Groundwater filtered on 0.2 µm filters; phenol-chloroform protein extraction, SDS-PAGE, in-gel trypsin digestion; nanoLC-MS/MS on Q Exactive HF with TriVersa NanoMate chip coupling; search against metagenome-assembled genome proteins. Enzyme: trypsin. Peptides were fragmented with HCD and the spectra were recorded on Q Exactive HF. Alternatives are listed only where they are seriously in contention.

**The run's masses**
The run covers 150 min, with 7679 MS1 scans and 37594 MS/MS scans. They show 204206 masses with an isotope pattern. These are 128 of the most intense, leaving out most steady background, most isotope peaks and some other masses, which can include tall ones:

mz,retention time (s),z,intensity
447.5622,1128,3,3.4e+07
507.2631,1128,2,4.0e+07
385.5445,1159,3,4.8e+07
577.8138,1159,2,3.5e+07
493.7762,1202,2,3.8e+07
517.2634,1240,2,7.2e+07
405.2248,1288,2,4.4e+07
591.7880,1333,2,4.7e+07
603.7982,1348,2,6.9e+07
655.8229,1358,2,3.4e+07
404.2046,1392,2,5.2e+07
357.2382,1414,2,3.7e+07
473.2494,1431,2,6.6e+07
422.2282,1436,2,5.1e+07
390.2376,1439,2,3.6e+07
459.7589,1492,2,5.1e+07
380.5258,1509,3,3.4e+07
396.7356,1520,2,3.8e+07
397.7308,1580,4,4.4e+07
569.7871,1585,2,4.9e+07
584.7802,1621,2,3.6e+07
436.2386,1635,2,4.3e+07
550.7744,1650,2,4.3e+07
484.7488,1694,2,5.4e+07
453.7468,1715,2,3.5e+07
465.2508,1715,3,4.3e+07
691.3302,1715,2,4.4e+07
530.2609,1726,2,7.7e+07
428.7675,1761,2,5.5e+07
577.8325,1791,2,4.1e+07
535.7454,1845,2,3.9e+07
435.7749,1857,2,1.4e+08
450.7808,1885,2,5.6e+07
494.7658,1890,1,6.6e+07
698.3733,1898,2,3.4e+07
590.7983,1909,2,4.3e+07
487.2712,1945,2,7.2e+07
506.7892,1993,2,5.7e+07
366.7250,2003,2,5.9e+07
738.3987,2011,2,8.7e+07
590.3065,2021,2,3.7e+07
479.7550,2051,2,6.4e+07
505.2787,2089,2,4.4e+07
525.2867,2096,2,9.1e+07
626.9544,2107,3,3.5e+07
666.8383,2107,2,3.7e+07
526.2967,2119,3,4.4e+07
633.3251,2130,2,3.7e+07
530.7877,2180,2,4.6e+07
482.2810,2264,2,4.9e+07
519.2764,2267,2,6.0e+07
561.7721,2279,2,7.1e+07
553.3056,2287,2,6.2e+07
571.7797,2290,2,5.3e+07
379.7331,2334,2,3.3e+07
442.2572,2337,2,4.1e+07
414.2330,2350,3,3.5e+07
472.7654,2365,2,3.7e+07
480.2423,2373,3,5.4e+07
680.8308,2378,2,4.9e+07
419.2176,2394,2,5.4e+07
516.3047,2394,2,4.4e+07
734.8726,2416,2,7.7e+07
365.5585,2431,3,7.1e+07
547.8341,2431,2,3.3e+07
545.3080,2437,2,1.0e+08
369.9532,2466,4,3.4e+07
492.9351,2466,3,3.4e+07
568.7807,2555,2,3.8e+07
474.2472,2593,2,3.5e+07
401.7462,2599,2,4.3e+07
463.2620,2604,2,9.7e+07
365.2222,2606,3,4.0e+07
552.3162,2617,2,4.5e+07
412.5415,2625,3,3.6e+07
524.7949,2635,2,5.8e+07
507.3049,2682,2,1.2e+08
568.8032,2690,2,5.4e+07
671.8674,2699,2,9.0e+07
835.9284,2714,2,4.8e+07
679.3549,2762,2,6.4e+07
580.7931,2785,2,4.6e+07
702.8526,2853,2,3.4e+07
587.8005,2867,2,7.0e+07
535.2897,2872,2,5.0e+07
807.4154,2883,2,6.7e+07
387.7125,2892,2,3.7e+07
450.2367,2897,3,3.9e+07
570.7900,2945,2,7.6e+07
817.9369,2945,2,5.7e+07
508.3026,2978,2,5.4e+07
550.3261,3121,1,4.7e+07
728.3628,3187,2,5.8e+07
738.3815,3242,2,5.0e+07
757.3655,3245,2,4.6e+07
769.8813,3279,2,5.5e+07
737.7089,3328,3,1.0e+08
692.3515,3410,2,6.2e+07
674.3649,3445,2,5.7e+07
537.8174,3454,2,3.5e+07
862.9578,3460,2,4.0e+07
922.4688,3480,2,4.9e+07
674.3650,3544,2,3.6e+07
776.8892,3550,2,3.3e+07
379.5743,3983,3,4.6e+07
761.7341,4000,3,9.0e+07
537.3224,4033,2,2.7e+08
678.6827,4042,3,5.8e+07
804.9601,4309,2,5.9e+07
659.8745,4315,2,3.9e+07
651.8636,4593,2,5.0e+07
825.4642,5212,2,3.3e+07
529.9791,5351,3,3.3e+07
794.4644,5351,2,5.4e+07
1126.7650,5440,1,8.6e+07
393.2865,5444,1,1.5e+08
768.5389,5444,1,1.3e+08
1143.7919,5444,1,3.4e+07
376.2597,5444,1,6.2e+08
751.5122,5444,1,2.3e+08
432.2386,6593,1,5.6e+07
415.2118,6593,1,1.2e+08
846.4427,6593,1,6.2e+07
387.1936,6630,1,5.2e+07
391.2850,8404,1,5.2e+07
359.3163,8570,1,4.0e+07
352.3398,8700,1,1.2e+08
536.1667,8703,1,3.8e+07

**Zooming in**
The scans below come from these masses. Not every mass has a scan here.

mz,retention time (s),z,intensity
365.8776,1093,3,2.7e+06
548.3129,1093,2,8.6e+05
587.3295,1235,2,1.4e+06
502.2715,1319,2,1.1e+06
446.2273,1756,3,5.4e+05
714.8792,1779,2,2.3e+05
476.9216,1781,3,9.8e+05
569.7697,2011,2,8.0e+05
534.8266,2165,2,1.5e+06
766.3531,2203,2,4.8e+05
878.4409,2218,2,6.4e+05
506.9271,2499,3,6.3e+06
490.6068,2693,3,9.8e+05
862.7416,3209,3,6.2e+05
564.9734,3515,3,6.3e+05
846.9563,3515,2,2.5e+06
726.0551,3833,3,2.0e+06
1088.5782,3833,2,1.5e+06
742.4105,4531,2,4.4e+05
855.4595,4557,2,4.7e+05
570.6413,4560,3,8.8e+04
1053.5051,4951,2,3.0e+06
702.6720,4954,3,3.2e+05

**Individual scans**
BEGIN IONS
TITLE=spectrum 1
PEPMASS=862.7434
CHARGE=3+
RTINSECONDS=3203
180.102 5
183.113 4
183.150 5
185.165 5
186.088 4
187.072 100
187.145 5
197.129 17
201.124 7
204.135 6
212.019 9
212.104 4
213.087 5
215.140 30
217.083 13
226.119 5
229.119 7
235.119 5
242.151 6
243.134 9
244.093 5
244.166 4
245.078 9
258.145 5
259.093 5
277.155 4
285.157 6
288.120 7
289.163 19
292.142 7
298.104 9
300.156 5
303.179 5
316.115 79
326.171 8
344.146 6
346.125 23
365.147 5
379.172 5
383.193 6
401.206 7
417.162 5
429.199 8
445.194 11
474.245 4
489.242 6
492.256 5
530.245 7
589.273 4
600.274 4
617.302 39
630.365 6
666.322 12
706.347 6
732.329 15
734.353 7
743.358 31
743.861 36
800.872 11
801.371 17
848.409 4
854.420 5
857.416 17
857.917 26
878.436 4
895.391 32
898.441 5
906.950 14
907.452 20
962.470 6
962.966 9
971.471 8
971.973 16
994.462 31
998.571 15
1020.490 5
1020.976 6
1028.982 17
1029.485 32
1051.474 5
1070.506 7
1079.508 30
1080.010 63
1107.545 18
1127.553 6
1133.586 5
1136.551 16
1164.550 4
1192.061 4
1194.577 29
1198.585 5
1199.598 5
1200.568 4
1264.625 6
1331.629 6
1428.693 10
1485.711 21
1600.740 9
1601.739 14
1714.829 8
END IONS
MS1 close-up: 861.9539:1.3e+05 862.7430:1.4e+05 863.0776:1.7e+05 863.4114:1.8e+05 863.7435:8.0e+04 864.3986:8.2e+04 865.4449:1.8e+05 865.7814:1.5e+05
Ion assignments: 289.163: y2 +NR | 489.242: y4 +AE | 617.302: y5 +Q | 732.329: y6 +D | 895.391: y7 +Y | 994.462: y8 +V | 1107.545: y9 +I | 1194.577: y10 +S | 1331.629: y11 +H | 666.322: y11^2 | 1428.693: y12 +P | 1485.711: y13 +G | 743.358: y13^2 | 1600.740: y14 +D | 800.872: y14^2 | 857.416: y15^2 +I | 906.950: y16^2 +V | 971.471: y17^2 +E | 1028.982: y18^2 +D | 1079.508: y19^2 +T | 1200.568: y21^2 +EI | 187.072: b2 +GE | 316.115: b3 +E | 429.199: b4 +I | 530.245: b5 +T | 600.274: y5-17 | 589.273: y10-17^2 | 734.353: y13-18^2 | 848.409: y15-18^2 | 898.441: y16-17^2 | 962.470: y17-18^2 | 962.966: y17-17^2 | 1070.506: y19-18^2 | 1192.061: y21-17^2 | 298.104: b3-18 | 288.120: a3 | 401.206: a4 | 183.113: internal-SI-18 | 187.145: internal-IT-28 | 197.129: internal-IT-18 | 201.124: internal-SI | 215.140: internal-IT | 217.083: internal-TD | 229.119: internal-EV | 235.119: internal-PH | 243.134: internal-EI | 244.093: internal-DQ | 245.078: internal-DE | 259.093: internal-EE | 292.142: internal-GPH | 344.146: internal-DEV | 346.125: internal-TDE | 379.172: internal-GPHS | 383.193: internal-IDGP | 445.194: internal-TDEV | 743.861: y13^2 iso1 | 801.371: y14^2 iso1 | 857.917: y15^2 iso1 | 907.452: y16^2 iso1 | 971.973: y17^2 iso1 | 1029.485: y18^2 iso1 | 1080.010: y19^2 iso1 | 1601.739: y14 iso1
Shortlist:
1. GEEITDEVIDGPHSIVYDQAENR 0.99

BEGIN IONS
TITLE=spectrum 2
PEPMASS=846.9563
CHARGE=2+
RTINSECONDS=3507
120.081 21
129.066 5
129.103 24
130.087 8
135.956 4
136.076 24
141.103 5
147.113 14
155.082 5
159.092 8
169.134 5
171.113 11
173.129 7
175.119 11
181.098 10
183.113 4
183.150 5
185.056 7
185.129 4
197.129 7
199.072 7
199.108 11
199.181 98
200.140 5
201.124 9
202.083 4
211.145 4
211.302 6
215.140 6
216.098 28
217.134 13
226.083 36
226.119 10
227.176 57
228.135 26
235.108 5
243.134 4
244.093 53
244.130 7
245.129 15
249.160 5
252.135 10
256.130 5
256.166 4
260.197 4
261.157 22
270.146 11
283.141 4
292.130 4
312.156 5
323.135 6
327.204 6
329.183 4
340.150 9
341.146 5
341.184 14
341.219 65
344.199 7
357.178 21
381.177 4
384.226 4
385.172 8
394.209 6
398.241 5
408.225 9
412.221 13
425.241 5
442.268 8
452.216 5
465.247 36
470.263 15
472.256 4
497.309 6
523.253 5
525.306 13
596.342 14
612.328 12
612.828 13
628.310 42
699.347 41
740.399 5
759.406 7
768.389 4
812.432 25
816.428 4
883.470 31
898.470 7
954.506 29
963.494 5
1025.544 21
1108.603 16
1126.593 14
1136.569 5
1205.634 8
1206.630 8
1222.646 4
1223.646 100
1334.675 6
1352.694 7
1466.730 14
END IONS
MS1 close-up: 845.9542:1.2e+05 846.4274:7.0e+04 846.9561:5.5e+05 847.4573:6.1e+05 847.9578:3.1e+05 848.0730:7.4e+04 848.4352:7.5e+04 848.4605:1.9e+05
Ion assignments: 147.113: y1 +K | 261.157: y2 +N | 408.225: y3 +F | 465.247: y4 +G | 628.310: y5 +Y | 699.347: y6 +A | 812.432: y7 +L | 883.470: y8 +A | 954.506: y9 +A | 1025.544: y10 +A | 1126.593: y11 +T | 1223.646: y12 +P | 612.328: y12^2 | 1352.694: y13 +E | 1466.730: y14 +N | 227.176: b2 +II | 341.219: b3 +N | 470.263: b4 +E | 129.103: y1-18 | 130.087: y1-17 | 244.130: y2-17 | 1205.634: y12-18 | 1334.675: y13-18 | 199.181: a2 | 442.268: a4 | 171.113: internal-PT-28 | 181.098: internal-PT-18 | 185.129: internal-AL | 199.108: internal-PT | 200.140: internal-IN-28 | 216.098: internal-NE-28 | 226.083: internal-NE-18 | 228.135: internal-IN | 235.108: internal-AY | 244.093: internal-NE | 252.135: internal-PTA-18 | 256.166: internal-AAL | 270.146: internal-PTA | 292.130: internal-AYG | 323.135: internal-NEP-18 | 327.204: internal-AAAL | 341.146: internal-NEP | 341.184: internal-PTAA | 357.178: internal-INE | 412.221: internal-PTAAA | 525.306: internal-PTAAAL | 120.081: Imm-F | 136.076: Imm-Y | 612.828: y12^2 iso1 | 1206.630: y12-18 iso1
Shortlist:
1. IINEPTAAALAYGFNK 0.99

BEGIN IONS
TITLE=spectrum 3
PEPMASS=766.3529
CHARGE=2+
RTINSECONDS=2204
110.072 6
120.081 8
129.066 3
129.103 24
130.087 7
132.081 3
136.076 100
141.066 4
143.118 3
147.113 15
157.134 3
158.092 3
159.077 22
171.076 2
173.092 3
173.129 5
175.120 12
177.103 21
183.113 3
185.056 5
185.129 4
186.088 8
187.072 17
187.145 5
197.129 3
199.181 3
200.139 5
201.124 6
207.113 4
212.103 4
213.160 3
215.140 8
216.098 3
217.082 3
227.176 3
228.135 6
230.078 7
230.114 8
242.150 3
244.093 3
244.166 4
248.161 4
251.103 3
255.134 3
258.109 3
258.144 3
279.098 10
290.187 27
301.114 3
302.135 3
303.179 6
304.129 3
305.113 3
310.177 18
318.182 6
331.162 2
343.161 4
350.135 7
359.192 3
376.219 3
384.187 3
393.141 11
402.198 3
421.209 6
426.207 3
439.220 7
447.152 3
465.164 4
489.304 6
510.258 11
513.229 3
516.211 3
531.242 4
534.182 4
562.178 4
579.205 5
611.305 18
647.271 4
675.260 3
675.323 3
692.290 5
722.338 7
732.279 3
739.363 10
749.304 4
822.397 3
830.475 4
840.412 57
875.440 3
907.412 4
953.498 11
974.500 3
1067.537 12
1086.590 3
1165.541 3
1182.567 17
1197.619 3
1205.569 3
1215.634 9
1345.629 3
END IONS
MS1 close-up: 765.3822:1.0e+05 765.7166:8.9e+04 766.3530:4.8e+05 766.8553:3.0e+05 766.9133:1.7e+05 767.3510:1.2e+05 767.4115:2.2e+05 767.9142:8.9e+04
Ion assignments: 147.113: y1 +K | 310.177: y2 +Y | 439.220: y3 +E | 510.258: y4 +A | 611.305: y5 +T | 739.363: y6 +Q | 840.412: y7 +T | 953.498: y8 +I | 1067.537: y9 +N | 1182.567: y10 +D | 1345.629: y11 +Y | 187.072: b2 +DA | 350.135: b3 +Y | 465.164: b4 +D | 579.205: b5 +N | 692.290: b6 +I | 129.103: y1-18 | 130.087: y1-17 | 421.209: y3-18 | 722.338: y6-17 | 822.397: y7-18 | 1165.541: y10-17 | 447.152: b4-18 | 562.178: b5-17 | 675.260: b6-17 | 159.077: a2 | 173.092: internal-TA | 187.145: internal-IT-28 | 197.129: internal-IT-18 | 200.139: internal-NI-28 | 212.103: internal-TQ-18 | 215.140: internal-IT | 228.135: internal-NI | 230.078: internal-DN | 230.114: internal-TQ | 251.103: internal-YD-28 | 279.098: internal-YD | 302.135: internal-TAE | 331.162: internal-TQT | 343.161: internal-DNI | 393.141: internal-YDN | 402.198: internal-TQTA | 136.076: Imm-Y
Shortlist:
1. DAYDNITQTAEYK 0.99

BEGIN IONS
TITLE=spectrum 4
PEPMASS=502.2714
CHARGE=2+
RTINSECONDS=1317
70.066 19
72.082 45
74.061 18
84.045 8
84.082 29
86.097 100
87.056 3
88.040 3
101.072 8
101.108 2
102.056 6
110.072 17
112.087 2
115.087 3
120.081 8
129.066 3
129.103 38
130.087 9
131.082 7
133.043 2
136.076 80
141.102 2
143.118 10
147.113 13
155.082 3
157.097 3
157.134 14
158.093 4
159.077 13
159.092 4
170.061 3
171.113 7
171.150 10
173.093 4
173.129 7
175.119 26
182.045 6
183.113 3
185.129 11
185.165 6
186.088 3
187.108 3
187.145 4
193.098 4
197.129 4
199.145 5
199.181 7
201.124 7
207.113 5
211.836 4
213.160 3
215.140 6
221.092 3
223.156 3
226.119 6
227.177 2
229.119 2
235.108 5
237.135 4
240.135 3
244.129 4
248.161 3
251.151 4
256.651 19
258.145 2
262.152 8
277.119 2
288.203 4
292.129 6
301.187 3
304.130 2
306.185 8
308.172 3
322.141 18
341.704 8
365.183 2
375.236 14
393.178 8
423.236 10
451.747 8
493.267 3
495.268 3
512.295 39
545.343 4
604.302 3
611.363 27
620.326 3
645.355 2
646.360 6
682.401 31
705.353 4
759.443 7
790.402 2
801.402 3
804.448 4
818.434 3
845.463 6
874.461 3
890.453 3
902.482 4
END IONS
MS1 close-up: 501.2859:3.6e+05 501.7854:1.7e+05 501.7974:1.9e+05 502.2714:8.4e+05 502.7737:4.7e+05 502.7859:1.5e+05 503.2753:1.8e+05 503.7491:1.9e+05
Ion assignments: 175.119: y1 +R | 262.152: y2 +S | 375.236: y3 +I | 512.295: y4 +H | 256.651: y4^2 | 611.363: y5 +V | 306.185: y5^2 | 682.401: y6 +A | 341.704: y6^2 | 845.463: y7 +Y | 423.236: y7^2 | 902.482: y8 +G | 451.747: y8^2 | 159.077: b2 +TG | 322.141: b3 +Y | 393.178: b4 +A | 158.093: y1-17 | 495.268: y4-17 | 304.130: b3-18 | 74.061: a1 | 131.082: a2 | 365.183: a4 | 493.267: p-18^2 | 143.118: internal-AV-28 | 171.113: internal-AV | 173.129: internal-IS-28 | 183.113: internal-IS-18 | 193.098: internal-GY-28 | 201.124: internal-IS | 207.113: internal-YA-28 | 221.092: internal-GY | 223.156: internal-HI-28 | 235.108: internal-YA | 237.135: internal-VH | 251.151: internal-HI | 292.129: internal-GYA | 308.172: internal-AVH | 72.082: Imm-V | 86.097: Imm-L/I | 110.072: Imm-H | 112.087: Imm-R-17 | 136.076: Imm-Y
Shortlist:
1. TGYAVHISR 0.99

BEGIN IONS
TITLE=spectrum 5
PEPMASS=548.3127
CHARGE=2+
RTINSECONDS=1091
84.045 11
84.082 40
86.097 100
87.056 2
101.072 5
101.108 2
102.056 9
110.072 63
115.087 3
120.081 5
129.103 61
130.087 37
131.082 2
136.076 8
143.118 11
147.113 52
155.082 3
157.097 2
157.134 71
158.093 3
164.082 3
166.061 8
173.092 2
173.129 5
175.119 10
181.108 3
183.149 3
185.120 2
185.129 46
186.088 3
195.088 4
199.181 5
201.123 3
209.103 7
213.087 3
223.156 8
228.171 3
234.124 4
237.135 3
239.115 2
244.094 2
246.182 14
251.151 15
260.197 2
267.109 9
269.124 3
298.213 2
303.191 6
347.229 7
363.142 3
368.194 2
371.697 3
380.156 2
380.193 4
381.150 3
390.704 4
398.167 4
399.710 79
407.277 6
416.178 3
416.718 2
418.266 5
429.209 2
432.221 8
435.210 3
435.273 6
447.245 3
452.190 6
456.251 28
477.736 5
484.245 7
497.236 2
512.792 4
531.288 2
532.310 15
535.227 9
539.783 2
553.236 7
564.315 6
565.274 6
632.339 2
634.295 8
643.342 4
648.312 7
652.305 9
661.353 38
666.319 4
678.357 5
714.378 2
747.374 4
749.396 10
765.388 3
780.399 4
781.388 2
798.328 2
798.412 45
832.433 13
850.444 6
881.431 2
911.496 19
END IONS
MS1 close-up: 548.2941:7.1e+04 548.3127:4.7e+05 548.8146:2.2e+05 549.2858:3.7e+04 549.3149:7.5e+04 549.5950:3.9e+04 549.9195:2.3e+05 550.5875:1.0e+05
Ion assignments: 147.113: y1 +K | 246.182: y2 +V | 347.229: y3 +T | 418.266: y4 +A | 532.310: y5 +N | 661.353: y6 +E | 798.412: y7 +H | 399.710: y7^2 | 911.496: y8 +I | 456.251: y8^2 | 512.792: y9^2 +I | 185.129: b2 +AI | 298.213: b3 +I | 435.273: b4 +H | 564.315: b5 +E | 678.357: b6 +N | 749.396: b7 +A | 850.444: b8 +T | 129.103: y1-18 | 130.087: y1-17 | 228.171: y2-18 | 643.342: y6-18 | 780.399: y7-18 | 781.388: y7-17 | 390.704: y7-18^2 | 447.245: y8-18^2 | 832.433: b8-18 | 416.718: b8-18^2 | 157.134: a2 | 407.277: a4 | 155.082: internal-AT-18 | 158.093: internal-NA-28 | 173.092: internal-AT | 173.129: internal-TV-28 | 186.088: internal-NA | 201.123: internal-TV | 223.156: internal-IH-28 | 239.115: internal-HE-28 | 244.094: internal-EN | 251.151: internal-IH | 267.109: internal-HE | 363.142: internal-HEN-18 | 380.193: internal-IHE | 381.150: internal-HEN | 416.178: internal-ENAT | 452.190: internal-HENA | 84.045: Imm-E-18 | 84.082: Imm-K-17 | 86.097: Imm-L/I | 87.056: Imm-N | 101.108: Imm-K | 102.056: Imm-E | 110.072: Imm-H
Shortlist:
1. AIIHENATVK 0.99

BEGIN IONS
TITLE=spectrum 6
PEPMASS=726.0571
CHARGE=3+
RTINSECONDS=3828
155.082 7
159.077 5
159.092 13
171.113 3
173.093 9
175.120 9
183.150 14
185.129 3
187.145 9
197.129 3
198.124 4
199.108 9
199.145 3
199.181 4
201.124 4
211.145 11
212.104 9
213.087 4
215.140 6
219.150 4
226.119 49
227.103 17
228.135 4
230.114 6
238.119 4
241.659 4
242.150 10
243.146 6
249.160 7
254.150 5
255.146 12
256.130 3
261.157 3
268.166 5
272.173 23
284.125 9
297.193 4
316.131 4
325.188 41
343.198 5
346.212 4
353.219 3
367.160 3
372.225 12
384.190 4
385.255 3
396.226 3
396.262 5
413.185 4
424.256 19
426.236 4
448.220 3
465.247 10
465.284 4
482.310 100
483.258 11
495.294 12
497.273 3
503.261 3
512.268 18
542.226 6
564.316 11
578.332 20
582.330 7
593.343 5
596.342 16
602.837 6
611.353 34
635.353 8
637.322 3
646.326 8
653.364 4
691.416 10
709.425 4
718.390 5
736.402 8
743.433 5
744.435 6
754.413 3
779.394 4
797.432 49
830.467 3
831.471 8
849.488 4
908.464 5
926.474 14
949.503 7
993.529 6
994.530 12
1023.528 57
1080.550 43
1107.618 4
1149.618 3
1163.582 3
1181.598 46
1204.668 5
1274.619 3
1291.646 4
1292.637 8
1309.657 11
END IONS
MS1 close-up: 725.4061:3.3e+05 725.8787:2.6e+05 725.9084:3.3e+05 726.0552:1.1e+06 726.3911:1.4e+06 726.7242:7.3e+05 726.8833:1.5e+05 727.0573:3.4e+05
Ion assignments: 175.120: y1 +R | 272.173: y2 +P | 385.255: y3 +L | 482.310: y4 +P | 241.659: y4^2 | 611.353: y5 +E | 797.432: y6 +W | 926.474: y7 +E | 1023.528: y8 +P | 512.268: y8^2 | 1080.550: y9 +G | 1181.598: y10 +T | 1309.657: y11 +Q | 159.077: b2 +GT | 256.130: b3 +P | 384.190: b4 +Q | 483.258: b5 +V | 582.330: b6 +V | 653.364: b7 +A | 754.413: b8 +T | 255.146: y2-17 | 465.284: y4-17 | 593.343: y5-18 | 908.464: y7-18 | 503.261: y8-18^2 | 1163.582: y10-18 | 1291.646: y11-18 | 1292.637: y11-17 | 646.326: y11-18^2 | 238.119: b3-18 | 367.160: b4-17 | 465.247: b5-18 | 564.316: b6-18 | 635.353: b7-18 | 736.402: b8-18 | 849.488: b9-18 | 228.135: a3 | 155.082: internal-GP | 171.113: internal-VA | 173.093: internal-AT | 183.150: internal-PL-28 | 187.145: internal-TI-28 | 197.129: internal-TI-18 | 198.124: internal-PQ-28 | 199.108: internal-TP | 199.145: internal-VV | 211.145: internal-PL | 212.104: internal-QT-18 | 215.140: internal-TI | 226.119: internal-PQ | 227.103: internal-PE | 230.114: internal-QT | 242.150: internal-IQ | 284.125: internal-GPE | 316.131: internal-EW | 325.188: internal-PQV | 343.198: internal-TIQ | 413.185: internal-PEW | 424.256: internal-PQVV | 426.236: internal-TPQV | 495.294: internal-PQVVA | 542.226: internal-PEWE | 596.342: internal-PQVVAT | 159.092: Imm-W
Shortlist:
1. GTPQVVATIQTGPEWEPLPR 0.99

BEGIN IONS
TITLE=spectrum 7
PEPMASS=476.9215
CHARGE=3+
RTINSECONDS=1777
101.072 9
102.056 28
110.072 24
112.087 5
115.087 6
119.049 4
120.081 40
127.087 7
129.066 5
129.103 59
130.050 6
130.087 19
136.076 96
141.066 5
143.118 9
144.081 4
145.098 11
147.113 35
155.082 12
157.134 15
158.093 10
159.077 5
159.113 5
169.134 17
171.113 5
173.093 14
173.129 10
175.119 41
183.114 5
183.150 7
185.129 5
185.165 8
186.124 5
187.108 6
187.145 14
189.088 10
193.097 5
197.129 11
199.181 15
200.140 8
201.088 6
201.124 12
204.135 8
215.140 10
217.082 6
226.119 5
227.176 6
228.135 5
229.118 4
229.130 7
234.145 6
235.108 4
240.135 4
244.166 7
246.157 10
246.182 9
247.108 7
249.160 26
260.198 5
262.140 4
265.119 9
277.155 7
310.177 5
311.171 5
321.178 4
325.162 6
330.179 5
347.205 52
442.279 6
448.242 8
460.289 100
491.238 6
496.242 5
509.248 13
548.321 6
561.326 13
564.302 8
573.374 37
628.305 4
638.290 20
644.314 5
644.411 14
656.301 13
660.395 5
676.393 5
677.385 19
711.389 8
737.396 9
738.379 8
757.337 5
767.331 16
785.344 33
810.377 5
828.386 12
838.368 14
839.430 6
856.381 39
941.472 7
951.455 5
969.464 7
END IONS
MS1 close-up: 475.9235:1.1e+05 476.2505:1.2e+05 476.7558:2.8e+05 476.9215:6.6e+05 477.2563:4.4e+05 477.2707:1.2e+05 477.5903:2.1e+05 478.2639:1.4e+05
Ion assignments: 175.119: y1 +R | 246.157: y2 +A | 347.205: y3 +T | 460.289: y4 +L | 573.374: y5 +I | 644.411: y6 +A | 656.301: b6 | 785.344: b7 +E | 856.381: b8 +A | 969.464: b9 +I | 158.093: y1-17 | 229.130: y2-17 | 330.179: y3-17 | 442.279: y4-18 | 325.162: b3-18 | 509.248: b5-18 | 638.290: b6-18 | 767.331: b7-18 | 838.368: b8-18 | 951.455: b9-18 | 102.056: a1 | 159.077: a2 | 628.305: a6 | 828.386: a8 | 941.472: a9 | 112.087: Imm-R-17
Shortlist:
1. EGRPSEEAILTAR 0.99

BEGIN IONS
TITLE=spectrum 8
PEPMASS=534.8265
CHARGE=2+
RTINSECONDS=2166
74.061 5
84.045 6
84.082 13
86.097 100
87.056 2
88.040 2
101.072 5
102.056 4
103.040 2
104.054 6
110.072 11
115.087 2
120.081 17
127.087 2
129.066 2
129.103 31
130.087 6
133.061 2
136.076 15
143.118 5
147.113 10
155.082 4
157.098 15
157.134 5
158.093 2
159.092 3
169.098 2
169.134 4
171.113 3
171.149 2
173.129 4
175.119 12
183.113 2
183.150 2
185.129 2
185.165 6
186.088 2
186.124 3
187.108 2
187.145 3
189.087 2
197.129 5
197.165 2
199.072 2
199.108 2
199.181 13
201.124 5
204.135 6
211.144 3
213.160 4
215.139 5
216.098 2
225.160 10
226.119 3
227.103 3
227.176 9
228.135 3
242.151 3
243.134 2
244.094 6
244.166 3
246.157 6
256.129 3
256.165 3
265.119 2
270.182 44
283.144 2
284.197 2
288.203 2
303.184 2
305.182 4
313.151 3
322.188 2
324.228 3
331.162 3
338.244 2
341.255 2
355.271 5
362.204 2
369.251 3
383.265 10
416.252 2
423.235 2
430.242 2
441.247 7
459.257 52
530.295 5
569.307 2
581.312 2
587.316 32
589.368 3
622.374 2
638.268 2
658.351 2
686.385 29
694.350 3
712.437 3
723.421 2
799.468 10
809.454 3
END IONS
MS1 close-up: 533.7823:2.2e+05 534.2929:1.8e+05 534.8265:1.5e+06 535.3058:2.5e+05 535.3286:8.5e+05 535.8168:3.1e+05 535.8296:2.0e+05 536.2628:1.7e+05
Ion assignments: 147.113: y1 +K | 204.135: y2 +G | 305.182: y3 +T | 362.204: y4 +G | 459.257: y5 +P | 530.295: y6 +A | 587.316: y7 +G | 686.385: y8 +V | 799.468: y9 +L | 157.098: b2 +GV | 270.182: b3 +L | 383.265: b4 +L | 130.087: y1-17 | 186.124: y2-18 | 187.108: y2-17 | 441.247: y5-18 | 569.307: y7-18 | 129.103: a2 | 355.271: a4 | 101.072: internal-GA-28 | 127.087: internal-PG-28 | 129.066: internal-GA | 155.082: internal-PG | 169.098: internal-AP | 185.165: internal-VL-28 | 199.181: internal-LL-28 | 213.160: internal-VL | 216.098: internal-GTG | 226.119: internal-GAP | 227.176: internal-LL | 228.135: internal-VGA | 256.129: internal-PGT | 313.151: internal-PGTG | 74.061: Imm-T | 84.082: Imm-K-17 | 86.097: Imm-L/I
Shortlist:
1. GVLLVGAPGTGK 0.99

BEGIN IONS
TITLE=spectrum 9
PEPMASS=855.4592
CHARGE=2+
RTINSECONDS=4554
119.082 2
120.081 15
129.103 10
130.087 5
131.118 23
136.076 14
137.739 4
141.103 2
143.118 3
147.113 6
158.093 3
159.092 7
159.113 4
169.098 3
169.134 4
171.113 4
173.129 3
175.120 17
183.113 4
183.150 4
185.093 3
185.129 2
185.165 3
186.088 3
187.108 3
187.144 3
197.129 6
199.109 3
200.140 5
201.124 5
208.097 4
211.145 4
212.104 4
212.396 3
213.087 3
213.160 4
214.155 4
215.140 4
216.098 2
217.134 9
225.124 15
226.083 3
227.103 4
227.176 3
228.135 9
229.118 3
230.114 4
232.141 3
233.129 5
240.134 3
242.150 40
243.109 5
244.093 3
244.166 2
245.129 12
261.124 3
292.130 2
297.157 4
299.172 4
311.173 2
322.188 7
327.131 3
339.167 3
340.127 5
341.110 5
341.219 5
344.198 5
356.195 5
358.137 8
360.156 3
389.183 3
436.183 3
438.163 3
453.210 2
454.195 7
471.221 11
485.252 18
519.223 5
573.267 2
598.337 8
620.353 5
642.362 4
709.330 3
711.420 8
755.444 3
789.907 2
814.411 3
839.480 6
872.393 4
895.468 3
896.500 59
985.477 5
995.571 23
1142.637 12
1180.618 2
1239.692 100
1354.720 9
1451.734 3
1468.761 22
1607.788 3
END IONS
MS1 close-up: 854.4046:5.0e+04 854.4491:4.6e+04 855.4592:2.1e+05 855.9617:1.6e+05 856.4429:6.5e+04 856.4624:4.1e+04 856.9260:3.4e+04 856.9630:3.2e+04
Ion assignments: 175.120: y1 +R | 322.188: y2 +F | 485.252: y3 +Y | 598.337: y4 +I | 711.420: y5 +L | 839.480: y6 +Q | 896.500: y7 +G | 995.571: y8 +V | 1142.637: y9 +F | 1239.692: y10 +P | 620.353: y10^2 | 1354.720: y11 +D | 1468.761: y12 +N | 242.150: b2 +LQ | 356.195: b3 +N | 471.221: b4 +D | 814.411: b7 +PFV | 158.093: y1-17 | 1451.734: y12-17 | 789.907: y13-18^2 | 225.124: b2-17 | 339.167: b3-17 | 453.210: b4-18 | 454.195: b4-17 | 214.155: a2 | 185.093: internal-DP-28 | 186.088: internal-GQ | 213.087: internal-DP | 217.134: internal-PF-28 | 227.176: internal-LI | 243.109: internal-QN | 245.129: internal-PF | 299.172: internal-GQL | 327.131: internal-NDP | 344.198: internal-PFV | 358.137: internal-QND | 360.156: internal-DPF | 642.362: internal-PFVGQL | 120.081: Imm-F | 136.076: Imm-Y
Shortlist:
1. LQNDPFVGQLIYFR 0.99

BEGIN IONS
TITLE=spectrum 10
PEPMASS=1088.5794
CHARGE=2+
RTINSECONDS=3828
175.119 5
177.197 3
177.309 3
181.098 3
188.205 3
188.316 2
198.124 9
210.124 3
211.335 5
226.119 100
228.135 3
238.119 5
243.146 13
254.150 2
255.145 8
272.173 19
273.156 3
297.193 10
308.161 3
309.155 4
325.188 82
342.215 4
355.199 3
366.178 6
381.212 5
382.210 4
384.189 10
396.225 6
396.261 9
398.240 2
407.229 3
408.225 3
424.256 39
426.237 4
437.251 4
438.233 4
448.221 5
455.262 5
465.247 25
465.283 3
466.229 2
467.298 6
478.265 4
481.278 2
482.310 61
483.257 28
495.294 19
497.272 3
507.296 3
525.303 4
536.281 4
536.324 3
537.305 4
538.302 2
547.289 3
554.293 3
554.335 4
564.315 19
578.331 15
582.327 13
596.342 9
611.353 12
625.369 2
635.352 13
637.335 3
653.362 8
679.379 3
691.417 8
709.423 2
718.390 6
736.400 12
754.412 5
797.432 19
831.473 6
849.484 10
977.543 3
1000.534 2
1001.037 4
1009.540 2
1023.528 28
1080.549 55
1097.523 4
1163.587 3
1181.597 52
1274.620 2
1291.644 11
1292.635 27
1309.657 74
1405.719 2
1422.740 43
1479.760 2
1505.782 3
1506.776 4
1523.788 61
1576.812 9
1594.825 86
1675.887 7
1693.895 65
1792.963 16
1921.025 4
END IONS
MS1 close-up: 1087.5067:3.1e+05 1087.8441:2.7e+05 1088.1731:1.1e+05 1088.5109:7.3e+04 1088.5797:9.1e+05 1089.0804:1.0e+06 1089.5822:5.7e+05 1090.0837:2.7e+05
The same neutral mass as scan 6, at another charge and at about the same time. Shared peaks include scan 6's y2, y4, y5, y6, y8, y9, y10 and y11.
Ion assignments: 175.119: y1 +R | 272.173: y2 +P | 482.310: y4 +PL | 611.353: y5 +E | 797.432: y6 +W | 1023.528: y8 +PE | 1080.549: y9 +G | 1181.597: y10 +T | 1309.657: y11 +Q | 1422.740: y12 +I | 1523.788: y13 +T | 1594.825: y14 +A | 1693.895: y15 +V | 1792.963: y16 +V | 1921.025: y17 +Q | 1009.540: y18^2 +P | 384.189: b4 | 483.257: b5 +V | 582.327: b6 +V | 653.362: b7 +A | 754.412: b8 +T | 255.145: y2-17 | 465.283: y4-17 | 1163.587: y10-18 | 1291.644: y11-18 | 1292.635: y11-17 | 1405.719: y12-17 | 1505.782: y13-18 | 1576.812: y14-18 | 1675.887: y15-18 | 1000.534: y18-18^2 | 1001.037: y18-17^2 | 238.119: b3-18 | 366.178: b4-18 | 465.247: b5-18 | 466.229: b5-17 | 564.315: b6-18 | 635.352: b7-18 | 736.400: b8-18 | 849.484: b9-18 | 977.543: b10-18 | 228.135: a3 | 455.262: a5 | 625.369: a7 | 198.124: internal-PQ-28 | 226.119: internal-PQ | 325.188: internal-PQV | 398.240: internal-QVVA | 424.256: internal-PQVV | 426.237: internal-TPQV | 495.294: internal-PQVVA | 596.342: internal-PQVVAT | 1506.776: y13-18 iso1
Shortlist:
1. GTPQVVATIQTGPEWEPLPR 0.99

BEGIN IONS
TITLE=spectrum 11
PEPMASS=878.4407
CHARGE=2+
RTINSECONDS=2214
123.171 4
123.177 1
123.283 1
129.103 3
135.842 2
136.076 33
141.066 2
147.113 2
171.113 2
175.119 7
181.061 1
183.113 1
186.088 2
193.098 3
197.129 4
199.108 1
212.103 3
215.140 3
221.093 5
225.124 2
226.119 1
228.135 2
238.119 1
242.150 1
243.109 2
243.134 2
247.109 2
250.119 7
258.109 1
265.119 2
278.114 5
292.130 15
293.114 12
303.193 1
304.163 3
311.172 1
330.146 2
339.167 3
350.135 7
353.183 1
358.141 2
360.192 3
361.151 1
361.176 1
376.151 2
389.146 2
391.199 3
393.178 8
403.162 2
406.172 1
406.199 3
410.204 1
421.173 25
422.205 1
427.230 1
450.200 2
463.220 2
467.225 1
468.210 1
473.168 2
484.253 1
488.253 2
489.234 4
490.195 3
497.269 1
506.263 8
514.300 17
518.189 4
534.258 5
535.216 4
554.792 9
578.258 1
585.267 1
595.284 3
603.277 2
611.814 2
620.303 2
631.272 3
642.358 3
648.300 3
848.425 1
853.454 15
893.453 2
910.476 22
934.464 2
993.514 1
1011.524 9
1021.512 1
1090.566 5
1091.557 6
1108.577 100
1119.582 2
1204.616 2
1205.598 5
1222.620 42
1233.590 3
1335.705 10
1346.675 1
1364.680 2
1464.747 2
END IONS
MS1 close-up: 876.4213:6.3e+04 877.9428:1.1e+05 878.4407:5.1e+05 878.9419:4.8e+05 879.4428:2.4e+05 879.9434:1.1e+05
Ion assignments: 175.119: y1 +R | 304.163: y2 +E | 514.300: y4 +PI | 642.358: y5 +Q | 853.454: y7 +PN | 910.476: y8 +G | 1011.524: y9 +T | 506.263: y9^2 | 1108.577: y10 +P | 554.792: y10^2 | 1222.620: y11 +N | 611.814: y11^2 | 1335.705: y12 +I | 1464.747: y13 +E | 292.130: b3 +AGY | 421.173: b4 +E | 534.258: b5 +I | 648.300: b6 +N | 497.269: y4-17 | 893.453: y8-17 | 993.514: y9-18 | 1090.566: y10-18 | 1091.557: y10-17 | 1204.616: y11-18 | 1205.598: y11-17 | 403.162: b4-18 | 631.272: b6-17 | 393.178: a4 | 620.303: a6 | 171.113: internal-PT-28 | 193.098: internal-GY-28 | 199.108: internal-PT | 212.103: internal-NP | 215.140: internal-EI-28 | 221.093: internal-GY | 225.124: internal-EI-18 | 226.119: internal-QP | 228.135: internal-IN | 243.109: internal-NQ | 243.134: internal-EI | 265.119: internal-YE-28 | 293.114: internal-YE | 350.135: internal-GYE | 353.183: internal-PTGP | 406.199: internal-YEI | 463.220: internal-GYEI | 467.225: internal-PTGPN | 595.284: internal-PTGPNQ | 136.076: Imm-Y
Shortlist:
1. AGYEINPTGPNQPIER 0.99

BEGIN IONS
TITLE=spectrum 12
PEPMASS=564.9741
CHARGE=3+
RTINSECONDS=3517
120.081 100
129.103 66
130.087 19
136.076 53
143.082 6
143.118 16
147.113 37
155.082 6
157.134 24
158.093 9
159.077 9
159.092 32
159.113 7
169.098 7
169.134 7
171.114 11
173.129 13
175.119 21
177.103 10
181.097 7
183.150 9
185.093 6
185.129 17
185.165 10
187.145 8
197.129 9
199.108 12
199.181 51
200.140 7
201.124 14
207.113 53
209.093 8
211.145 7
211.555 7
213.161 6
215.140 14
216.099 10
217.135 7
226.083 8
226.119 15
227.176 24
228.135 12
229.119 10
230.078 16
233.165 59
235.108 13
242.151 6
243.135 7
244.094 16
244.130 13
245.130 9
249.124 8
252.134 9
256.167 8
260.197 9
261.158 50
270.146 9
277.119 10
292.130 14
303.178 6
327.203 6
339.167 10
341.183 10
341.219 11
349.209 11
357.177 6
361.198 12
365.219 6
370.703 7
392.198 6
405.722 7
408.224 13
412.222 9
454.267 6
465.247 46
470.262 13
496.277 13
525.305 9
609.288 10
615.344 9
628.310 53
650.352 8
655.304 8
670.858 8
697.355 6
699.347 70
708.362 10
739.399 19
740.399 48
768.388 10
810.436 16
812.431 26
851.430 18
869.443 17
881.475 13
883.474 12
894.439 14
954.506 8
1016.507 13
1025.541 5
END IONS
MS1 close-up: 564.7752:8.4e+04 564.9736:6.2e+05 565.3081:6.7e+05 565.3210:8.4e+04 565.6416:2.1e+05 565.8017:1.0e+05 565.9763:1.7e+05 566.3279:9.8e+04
The same neutral mass as scan 2, in a different charge state and at about the same time. Shared peaks include that scan's y3, y4, y5, y6, y7, y8, y9 and y10.
Ion assignments: 147.113: y1 +K | 261.158: y2 +N | 408.224: y3 +F | 465.247: y4 +G | 628.310: y5 +Y | 699.347: y6 +A | 812.431: y7 +L | 883.474: y8 +A | 954.506: y9 +A | 1025.541: y10 +A | 227.176: b2 +II | 341.219: b3 +N | 470.262: b4 +E | 739.399: b7 +PTA | 810.436: b8 +A | 881.475: b9 +A | 129.103: y1-18 | 130.087: y1-17 | 244.130: y2-17 | 650.352: b6-18 | 199.181: a2 | 143.082: internal-AA | 157.134: internal-AL-28 | 171.114: internal-PT-28 | 181.097: internal-PT-18 | 185.129: internal-AL | 199.108: internal-PT | 200.140: internal-IN-28 | 207.113: internal-AY-28 | 216.099: internal-NE-28 | 226.083: internal-NE-18 | 228.135: internal-IN | 235.108: internal-AY | 244.094: internal-NE | 252.134: internal-PTA-18 | 256.167: internal-AAL | 270.146: internal-PTA | 292.130: internal-AYG | 327.203: internal-AAAL | 339.167: internal-INE-18 | 341.183: internal-PTAA | 357.177: internal-INE | 412.222: internal-PTAAA | 525.305: internal-PTAAAL | 120.081: Imm-F | 136.076: Imm-Y
Shortlist:
1. IINEPTAAALAYGFNK 0.99

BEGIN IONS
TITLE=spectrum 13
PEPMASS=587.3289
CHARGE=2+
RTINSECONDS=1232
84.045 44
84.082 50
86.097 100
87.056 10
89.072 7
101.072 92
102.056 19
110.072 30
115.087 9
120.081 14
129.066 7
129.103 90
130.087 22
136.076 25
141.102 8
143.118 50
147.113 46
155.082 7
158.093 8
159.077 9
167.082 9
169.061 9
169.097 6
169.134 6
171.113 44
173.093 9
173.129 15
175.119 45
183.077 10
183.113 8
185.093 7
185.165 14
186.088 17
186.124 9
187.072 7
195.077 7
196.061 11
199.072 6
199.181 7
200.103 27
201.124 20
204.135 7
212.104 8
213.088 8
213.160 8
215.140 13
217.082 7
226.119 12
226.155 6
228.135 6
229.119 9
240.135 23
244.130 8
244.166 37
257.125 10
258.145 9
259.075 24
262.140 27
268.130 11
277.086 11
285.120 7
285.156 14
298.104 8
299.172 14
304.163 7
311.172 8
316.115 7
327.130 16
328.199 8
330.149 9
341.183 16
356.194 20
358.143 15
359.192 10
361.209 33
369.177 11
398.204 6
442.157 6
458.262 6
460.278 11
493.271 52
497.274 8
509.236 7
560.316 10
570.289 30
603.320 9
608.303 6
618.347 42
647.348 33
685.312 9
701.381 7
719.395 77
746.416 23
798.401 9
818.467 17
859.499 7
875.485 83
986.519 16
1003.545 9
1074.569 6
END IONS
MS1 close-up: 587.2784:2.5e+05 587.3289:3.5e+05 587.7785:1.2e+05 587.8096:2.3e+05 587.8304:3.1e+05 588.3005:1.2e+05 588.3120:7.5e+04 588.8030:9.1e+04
Ion assignments: 147.113: y1 +K | 262.140: y2 +D | 361.209: y3 +V | 460.278: y4 +V | 618.347: y6 +GT | 719.395: y7 +T | 818.467: y8 +V | 875.485: y9 +G | 1003.545: y10 +Q | 171.113: b2 +VA | 299.172: b3 +Q | 356.194: b4 +G | 129.103: y1-18 | 130.087: y1-17 | 244.130: y2-18 | 701.381: y7-18 | 986.519: y10-17 | 493.271: y10-18^2 | 143.118: a2 | 328.199: a4 | 240.135: internal-GVT-18 | 257.125: internal-AQG | 258.145: internal-GVT | 285.156: internal-QGV | 359.192: internal-VTGT | 84.045: Imm-Q-17 | 84.082: Imm-K-17 | 101.072: Imm-Q
Shortlist:
1. VAQGVTGTVVDK 0.99

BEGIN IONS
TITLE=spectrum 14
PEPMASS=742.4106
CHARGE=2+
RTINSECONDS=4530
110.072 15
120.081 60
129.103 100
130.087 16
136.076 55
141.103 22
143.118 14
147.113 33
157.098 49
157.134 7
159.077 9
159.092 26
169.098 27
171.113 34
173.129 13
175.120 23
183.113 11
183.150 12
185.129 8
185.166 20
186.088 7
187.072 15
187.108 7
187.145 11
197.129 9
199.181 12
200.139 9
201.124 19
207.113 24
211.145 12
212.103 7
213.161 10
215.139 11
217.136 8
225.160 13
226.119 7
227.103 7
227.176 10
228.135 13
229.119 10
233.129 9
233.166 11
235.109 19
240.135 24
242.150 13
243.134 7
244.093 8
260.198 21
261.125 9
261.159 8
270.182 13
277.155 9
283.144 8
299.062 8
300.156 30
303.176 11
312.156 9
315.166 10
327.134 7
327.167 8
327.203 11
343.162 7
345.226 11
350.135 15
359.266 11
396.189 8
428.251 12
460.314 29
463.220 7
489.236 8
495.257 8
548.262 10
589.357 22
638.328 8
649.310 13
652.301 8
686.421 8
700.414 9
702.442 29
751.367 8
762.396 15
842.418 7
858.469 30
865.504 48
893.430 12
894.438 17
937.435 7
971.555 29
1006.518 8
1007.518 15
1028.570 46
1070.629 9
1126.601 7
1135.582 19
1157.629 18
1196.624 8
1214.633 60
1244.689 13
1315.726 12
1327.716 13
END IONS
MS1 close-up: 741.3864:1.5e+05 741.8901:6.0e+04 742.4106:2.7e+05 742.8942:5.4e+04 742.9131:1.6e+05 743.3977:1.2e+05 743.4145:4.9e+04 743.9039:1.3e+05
Ion assignments: 147.113: y1 +K | 260.198: y2 +L | 359.266: y3 +V | 460.314: y4 +T | 589.357: y5 +E | 702.442: y6 +L | 865.504: y7 +Y | 1028.570: y8 +Y | 1214.633: y10 +GE | 1327.716: y11 +L | 157.098: b2 +GV | 270.182: b3 +L | 327.203: b4 +G | 130.087: y1-17 | 1196.624: y10-18 | 129.103: a2 | 300.156: internal-LGE | 350.135: internal-GEY | 463.220: internal-LGEY | 136.076: Imm-Y
Shortlist:
1. GVLGEYYLETVLK 0.99

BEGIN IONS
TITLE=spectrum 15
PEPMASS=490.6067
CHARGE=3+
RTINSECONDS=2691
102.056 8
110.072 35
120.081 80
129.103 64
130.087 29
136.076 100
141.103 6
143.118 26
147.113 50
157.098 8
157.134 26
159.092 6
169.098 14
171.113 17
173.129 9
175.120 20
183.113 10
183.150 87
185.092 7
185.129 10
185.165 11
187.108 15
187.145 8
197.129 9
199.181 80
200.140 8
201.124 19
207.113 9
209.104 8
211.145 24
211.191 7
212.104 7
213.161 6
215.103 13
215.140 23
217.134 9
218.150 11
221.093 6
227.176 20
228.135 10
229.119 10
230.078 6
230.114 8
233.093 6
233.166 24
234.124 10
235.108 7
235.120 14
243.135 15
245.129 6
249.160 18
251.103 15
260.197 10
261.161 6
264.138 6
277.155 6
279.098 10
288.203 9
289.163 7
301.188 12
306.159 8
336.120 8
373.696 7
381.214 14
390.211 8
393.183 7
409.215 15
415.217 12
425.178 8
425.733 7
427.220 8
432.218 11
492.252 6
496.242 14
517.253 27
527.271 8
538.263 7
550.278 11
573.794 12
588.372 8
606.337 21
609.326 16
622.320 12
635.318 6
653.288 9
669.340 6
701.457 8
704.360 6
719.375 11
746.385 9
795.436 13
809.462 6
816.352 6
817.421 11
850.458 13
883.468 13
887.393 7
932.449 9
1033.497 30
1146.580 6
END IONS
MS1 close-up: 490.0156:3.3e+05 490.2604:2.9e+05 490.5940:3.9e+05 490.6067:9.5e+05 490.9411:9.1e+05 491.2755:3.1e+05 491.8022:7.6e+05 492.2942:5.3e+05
Ion assignments: 147.113: y1 +K | 218.150: y2 +A | 381.214: y3 +Y | 609.326: y5 +VE | 746.385: y6 +H | 373.696: y6^2 | 817.421: y7 +A | 409.215: y7^2 | 932.449: y8 +D | 1033.497: y9 +T | 517.253: y9^2 | 1146.580: y10 +I | 573.794: y10^2 | 622.320: y11^2 +P | 415.217: y11^3 | 227.176: b2 +IL | 129.103: y1-18 | 130.087: y1-17 | 200.140: y2-18 | 201.124: y2-17 | 492.252: y4-18 | 199.181: a2 | 425.178: internal-TDAH | 427.220: internal-PITD | 635.318: internal-PITDAH | 102.056: Imm-E | 110.072: Imm-H | 136.076: Imm-Y
Shortlist:
1. ILPITDAHVEYAK 0.99

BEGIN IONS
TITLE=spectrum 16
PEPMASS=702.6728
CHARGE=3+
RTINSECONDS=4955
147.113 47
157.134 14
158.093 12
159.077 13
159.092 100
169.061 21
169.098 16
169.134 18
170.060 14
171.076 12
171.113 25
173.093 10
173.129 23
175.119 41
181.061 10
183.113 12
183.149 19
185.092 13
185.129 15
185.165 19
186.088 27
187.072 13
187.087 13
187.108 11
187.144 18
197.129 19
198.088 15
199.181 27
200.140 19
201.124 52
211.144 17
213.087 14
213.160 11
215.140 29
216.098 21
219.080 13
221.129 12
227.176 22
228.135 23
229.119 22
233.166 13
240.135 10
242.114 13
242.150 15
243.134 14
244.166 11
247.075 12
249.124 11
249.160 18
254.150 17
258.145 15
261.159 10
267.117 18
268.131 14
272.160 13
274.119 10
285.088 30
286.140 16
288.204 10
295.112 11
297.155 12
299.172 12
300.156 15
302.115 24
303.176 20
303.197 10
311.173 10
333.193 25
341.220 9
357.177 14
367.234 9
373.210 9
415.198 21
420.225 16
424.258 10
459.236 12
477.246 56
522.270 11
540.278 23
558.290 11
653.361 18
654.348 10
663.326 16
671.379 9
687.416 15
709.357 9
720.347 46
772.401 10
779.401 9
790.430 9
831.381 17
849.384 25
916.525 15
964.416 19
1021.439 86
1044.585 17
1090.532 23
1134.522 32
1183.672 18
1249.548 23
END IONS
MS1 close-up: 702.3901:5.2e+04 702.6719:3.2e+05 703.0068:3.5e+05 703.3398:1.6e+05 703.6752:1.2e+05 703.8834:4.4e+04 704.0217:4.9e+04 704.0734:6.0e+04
Ion assignments: 147.113: y1 +K | 333.193: y2 +W | 420.225: y3 +S | 477.246: y4 +G | 663.326: y5 +W | 720.347: y6 +G | 849.384: y7 +E | 964.416: y8 +D | 1021.439: y9 +G | 1134.522: y10 +L | 1249.548: y11 +D | 186.088: b2 +GQ | 558.290: b6 | 671.379: b7 +I | 459.236: y4-18 | 831.381: y7-18 | 169.061: b2-17 | 540.278: b6-18 | 653.361: b7-18 | 654.348: b7-17 | 158.093: a2 | 254.150: internal-TGL-18 | 272.160: internal-TGL | 286.140: internal-DLG | 373.210: internal-TTGL | 415.198: internal-IWD | 159.092: Imm-W
Shortlist:
1. GQTTGLIWDLGDEGWGSWK 0.99

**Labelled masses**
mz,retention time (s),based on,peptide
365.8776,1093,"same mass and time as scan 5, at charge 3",AIIHENATVK
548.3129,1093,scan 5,AIIHENATVK
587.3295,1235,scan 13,VAQGVTGTVVDK
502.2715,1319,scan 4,TGYAVHISR
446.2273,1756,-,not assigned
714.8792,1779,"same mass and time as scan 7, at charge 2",EGRPSEEAILTAR
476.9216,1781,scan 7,EGRPSEEAILTAR
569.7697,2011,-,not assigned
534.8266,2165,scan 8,GVLLVGAPGTGK
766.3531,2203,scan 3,DAYDNITQTAEYK
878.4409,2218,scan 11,AGYEINPTGPNQPIER
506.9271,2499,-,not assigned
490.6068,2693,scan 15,ILPITDAHVEYAK
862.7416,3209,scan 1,GEEITDEVIDGPHSIVYDQAENR
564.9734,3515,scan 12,IINEPTAAALAYGFNK
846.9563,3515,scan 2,IINEPTAAALAYGFNK
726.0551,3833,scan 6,GTPQVVATIQTGPEWEPLPR
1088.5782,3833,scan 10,GTPQVVATIQTGPEWEPLPR
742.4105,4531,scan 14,GVLGEYYLETVLK
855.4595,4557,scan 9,LQNDPFVGQLIYFR
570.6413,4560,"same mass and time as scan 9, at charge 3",LQNDPFVGQLIYFR
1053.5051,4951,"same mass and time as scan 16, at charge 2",GQTTGLIWDLGDEGWGSWK
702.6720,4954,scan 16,GQTTGLIWDLGDEGWGSWK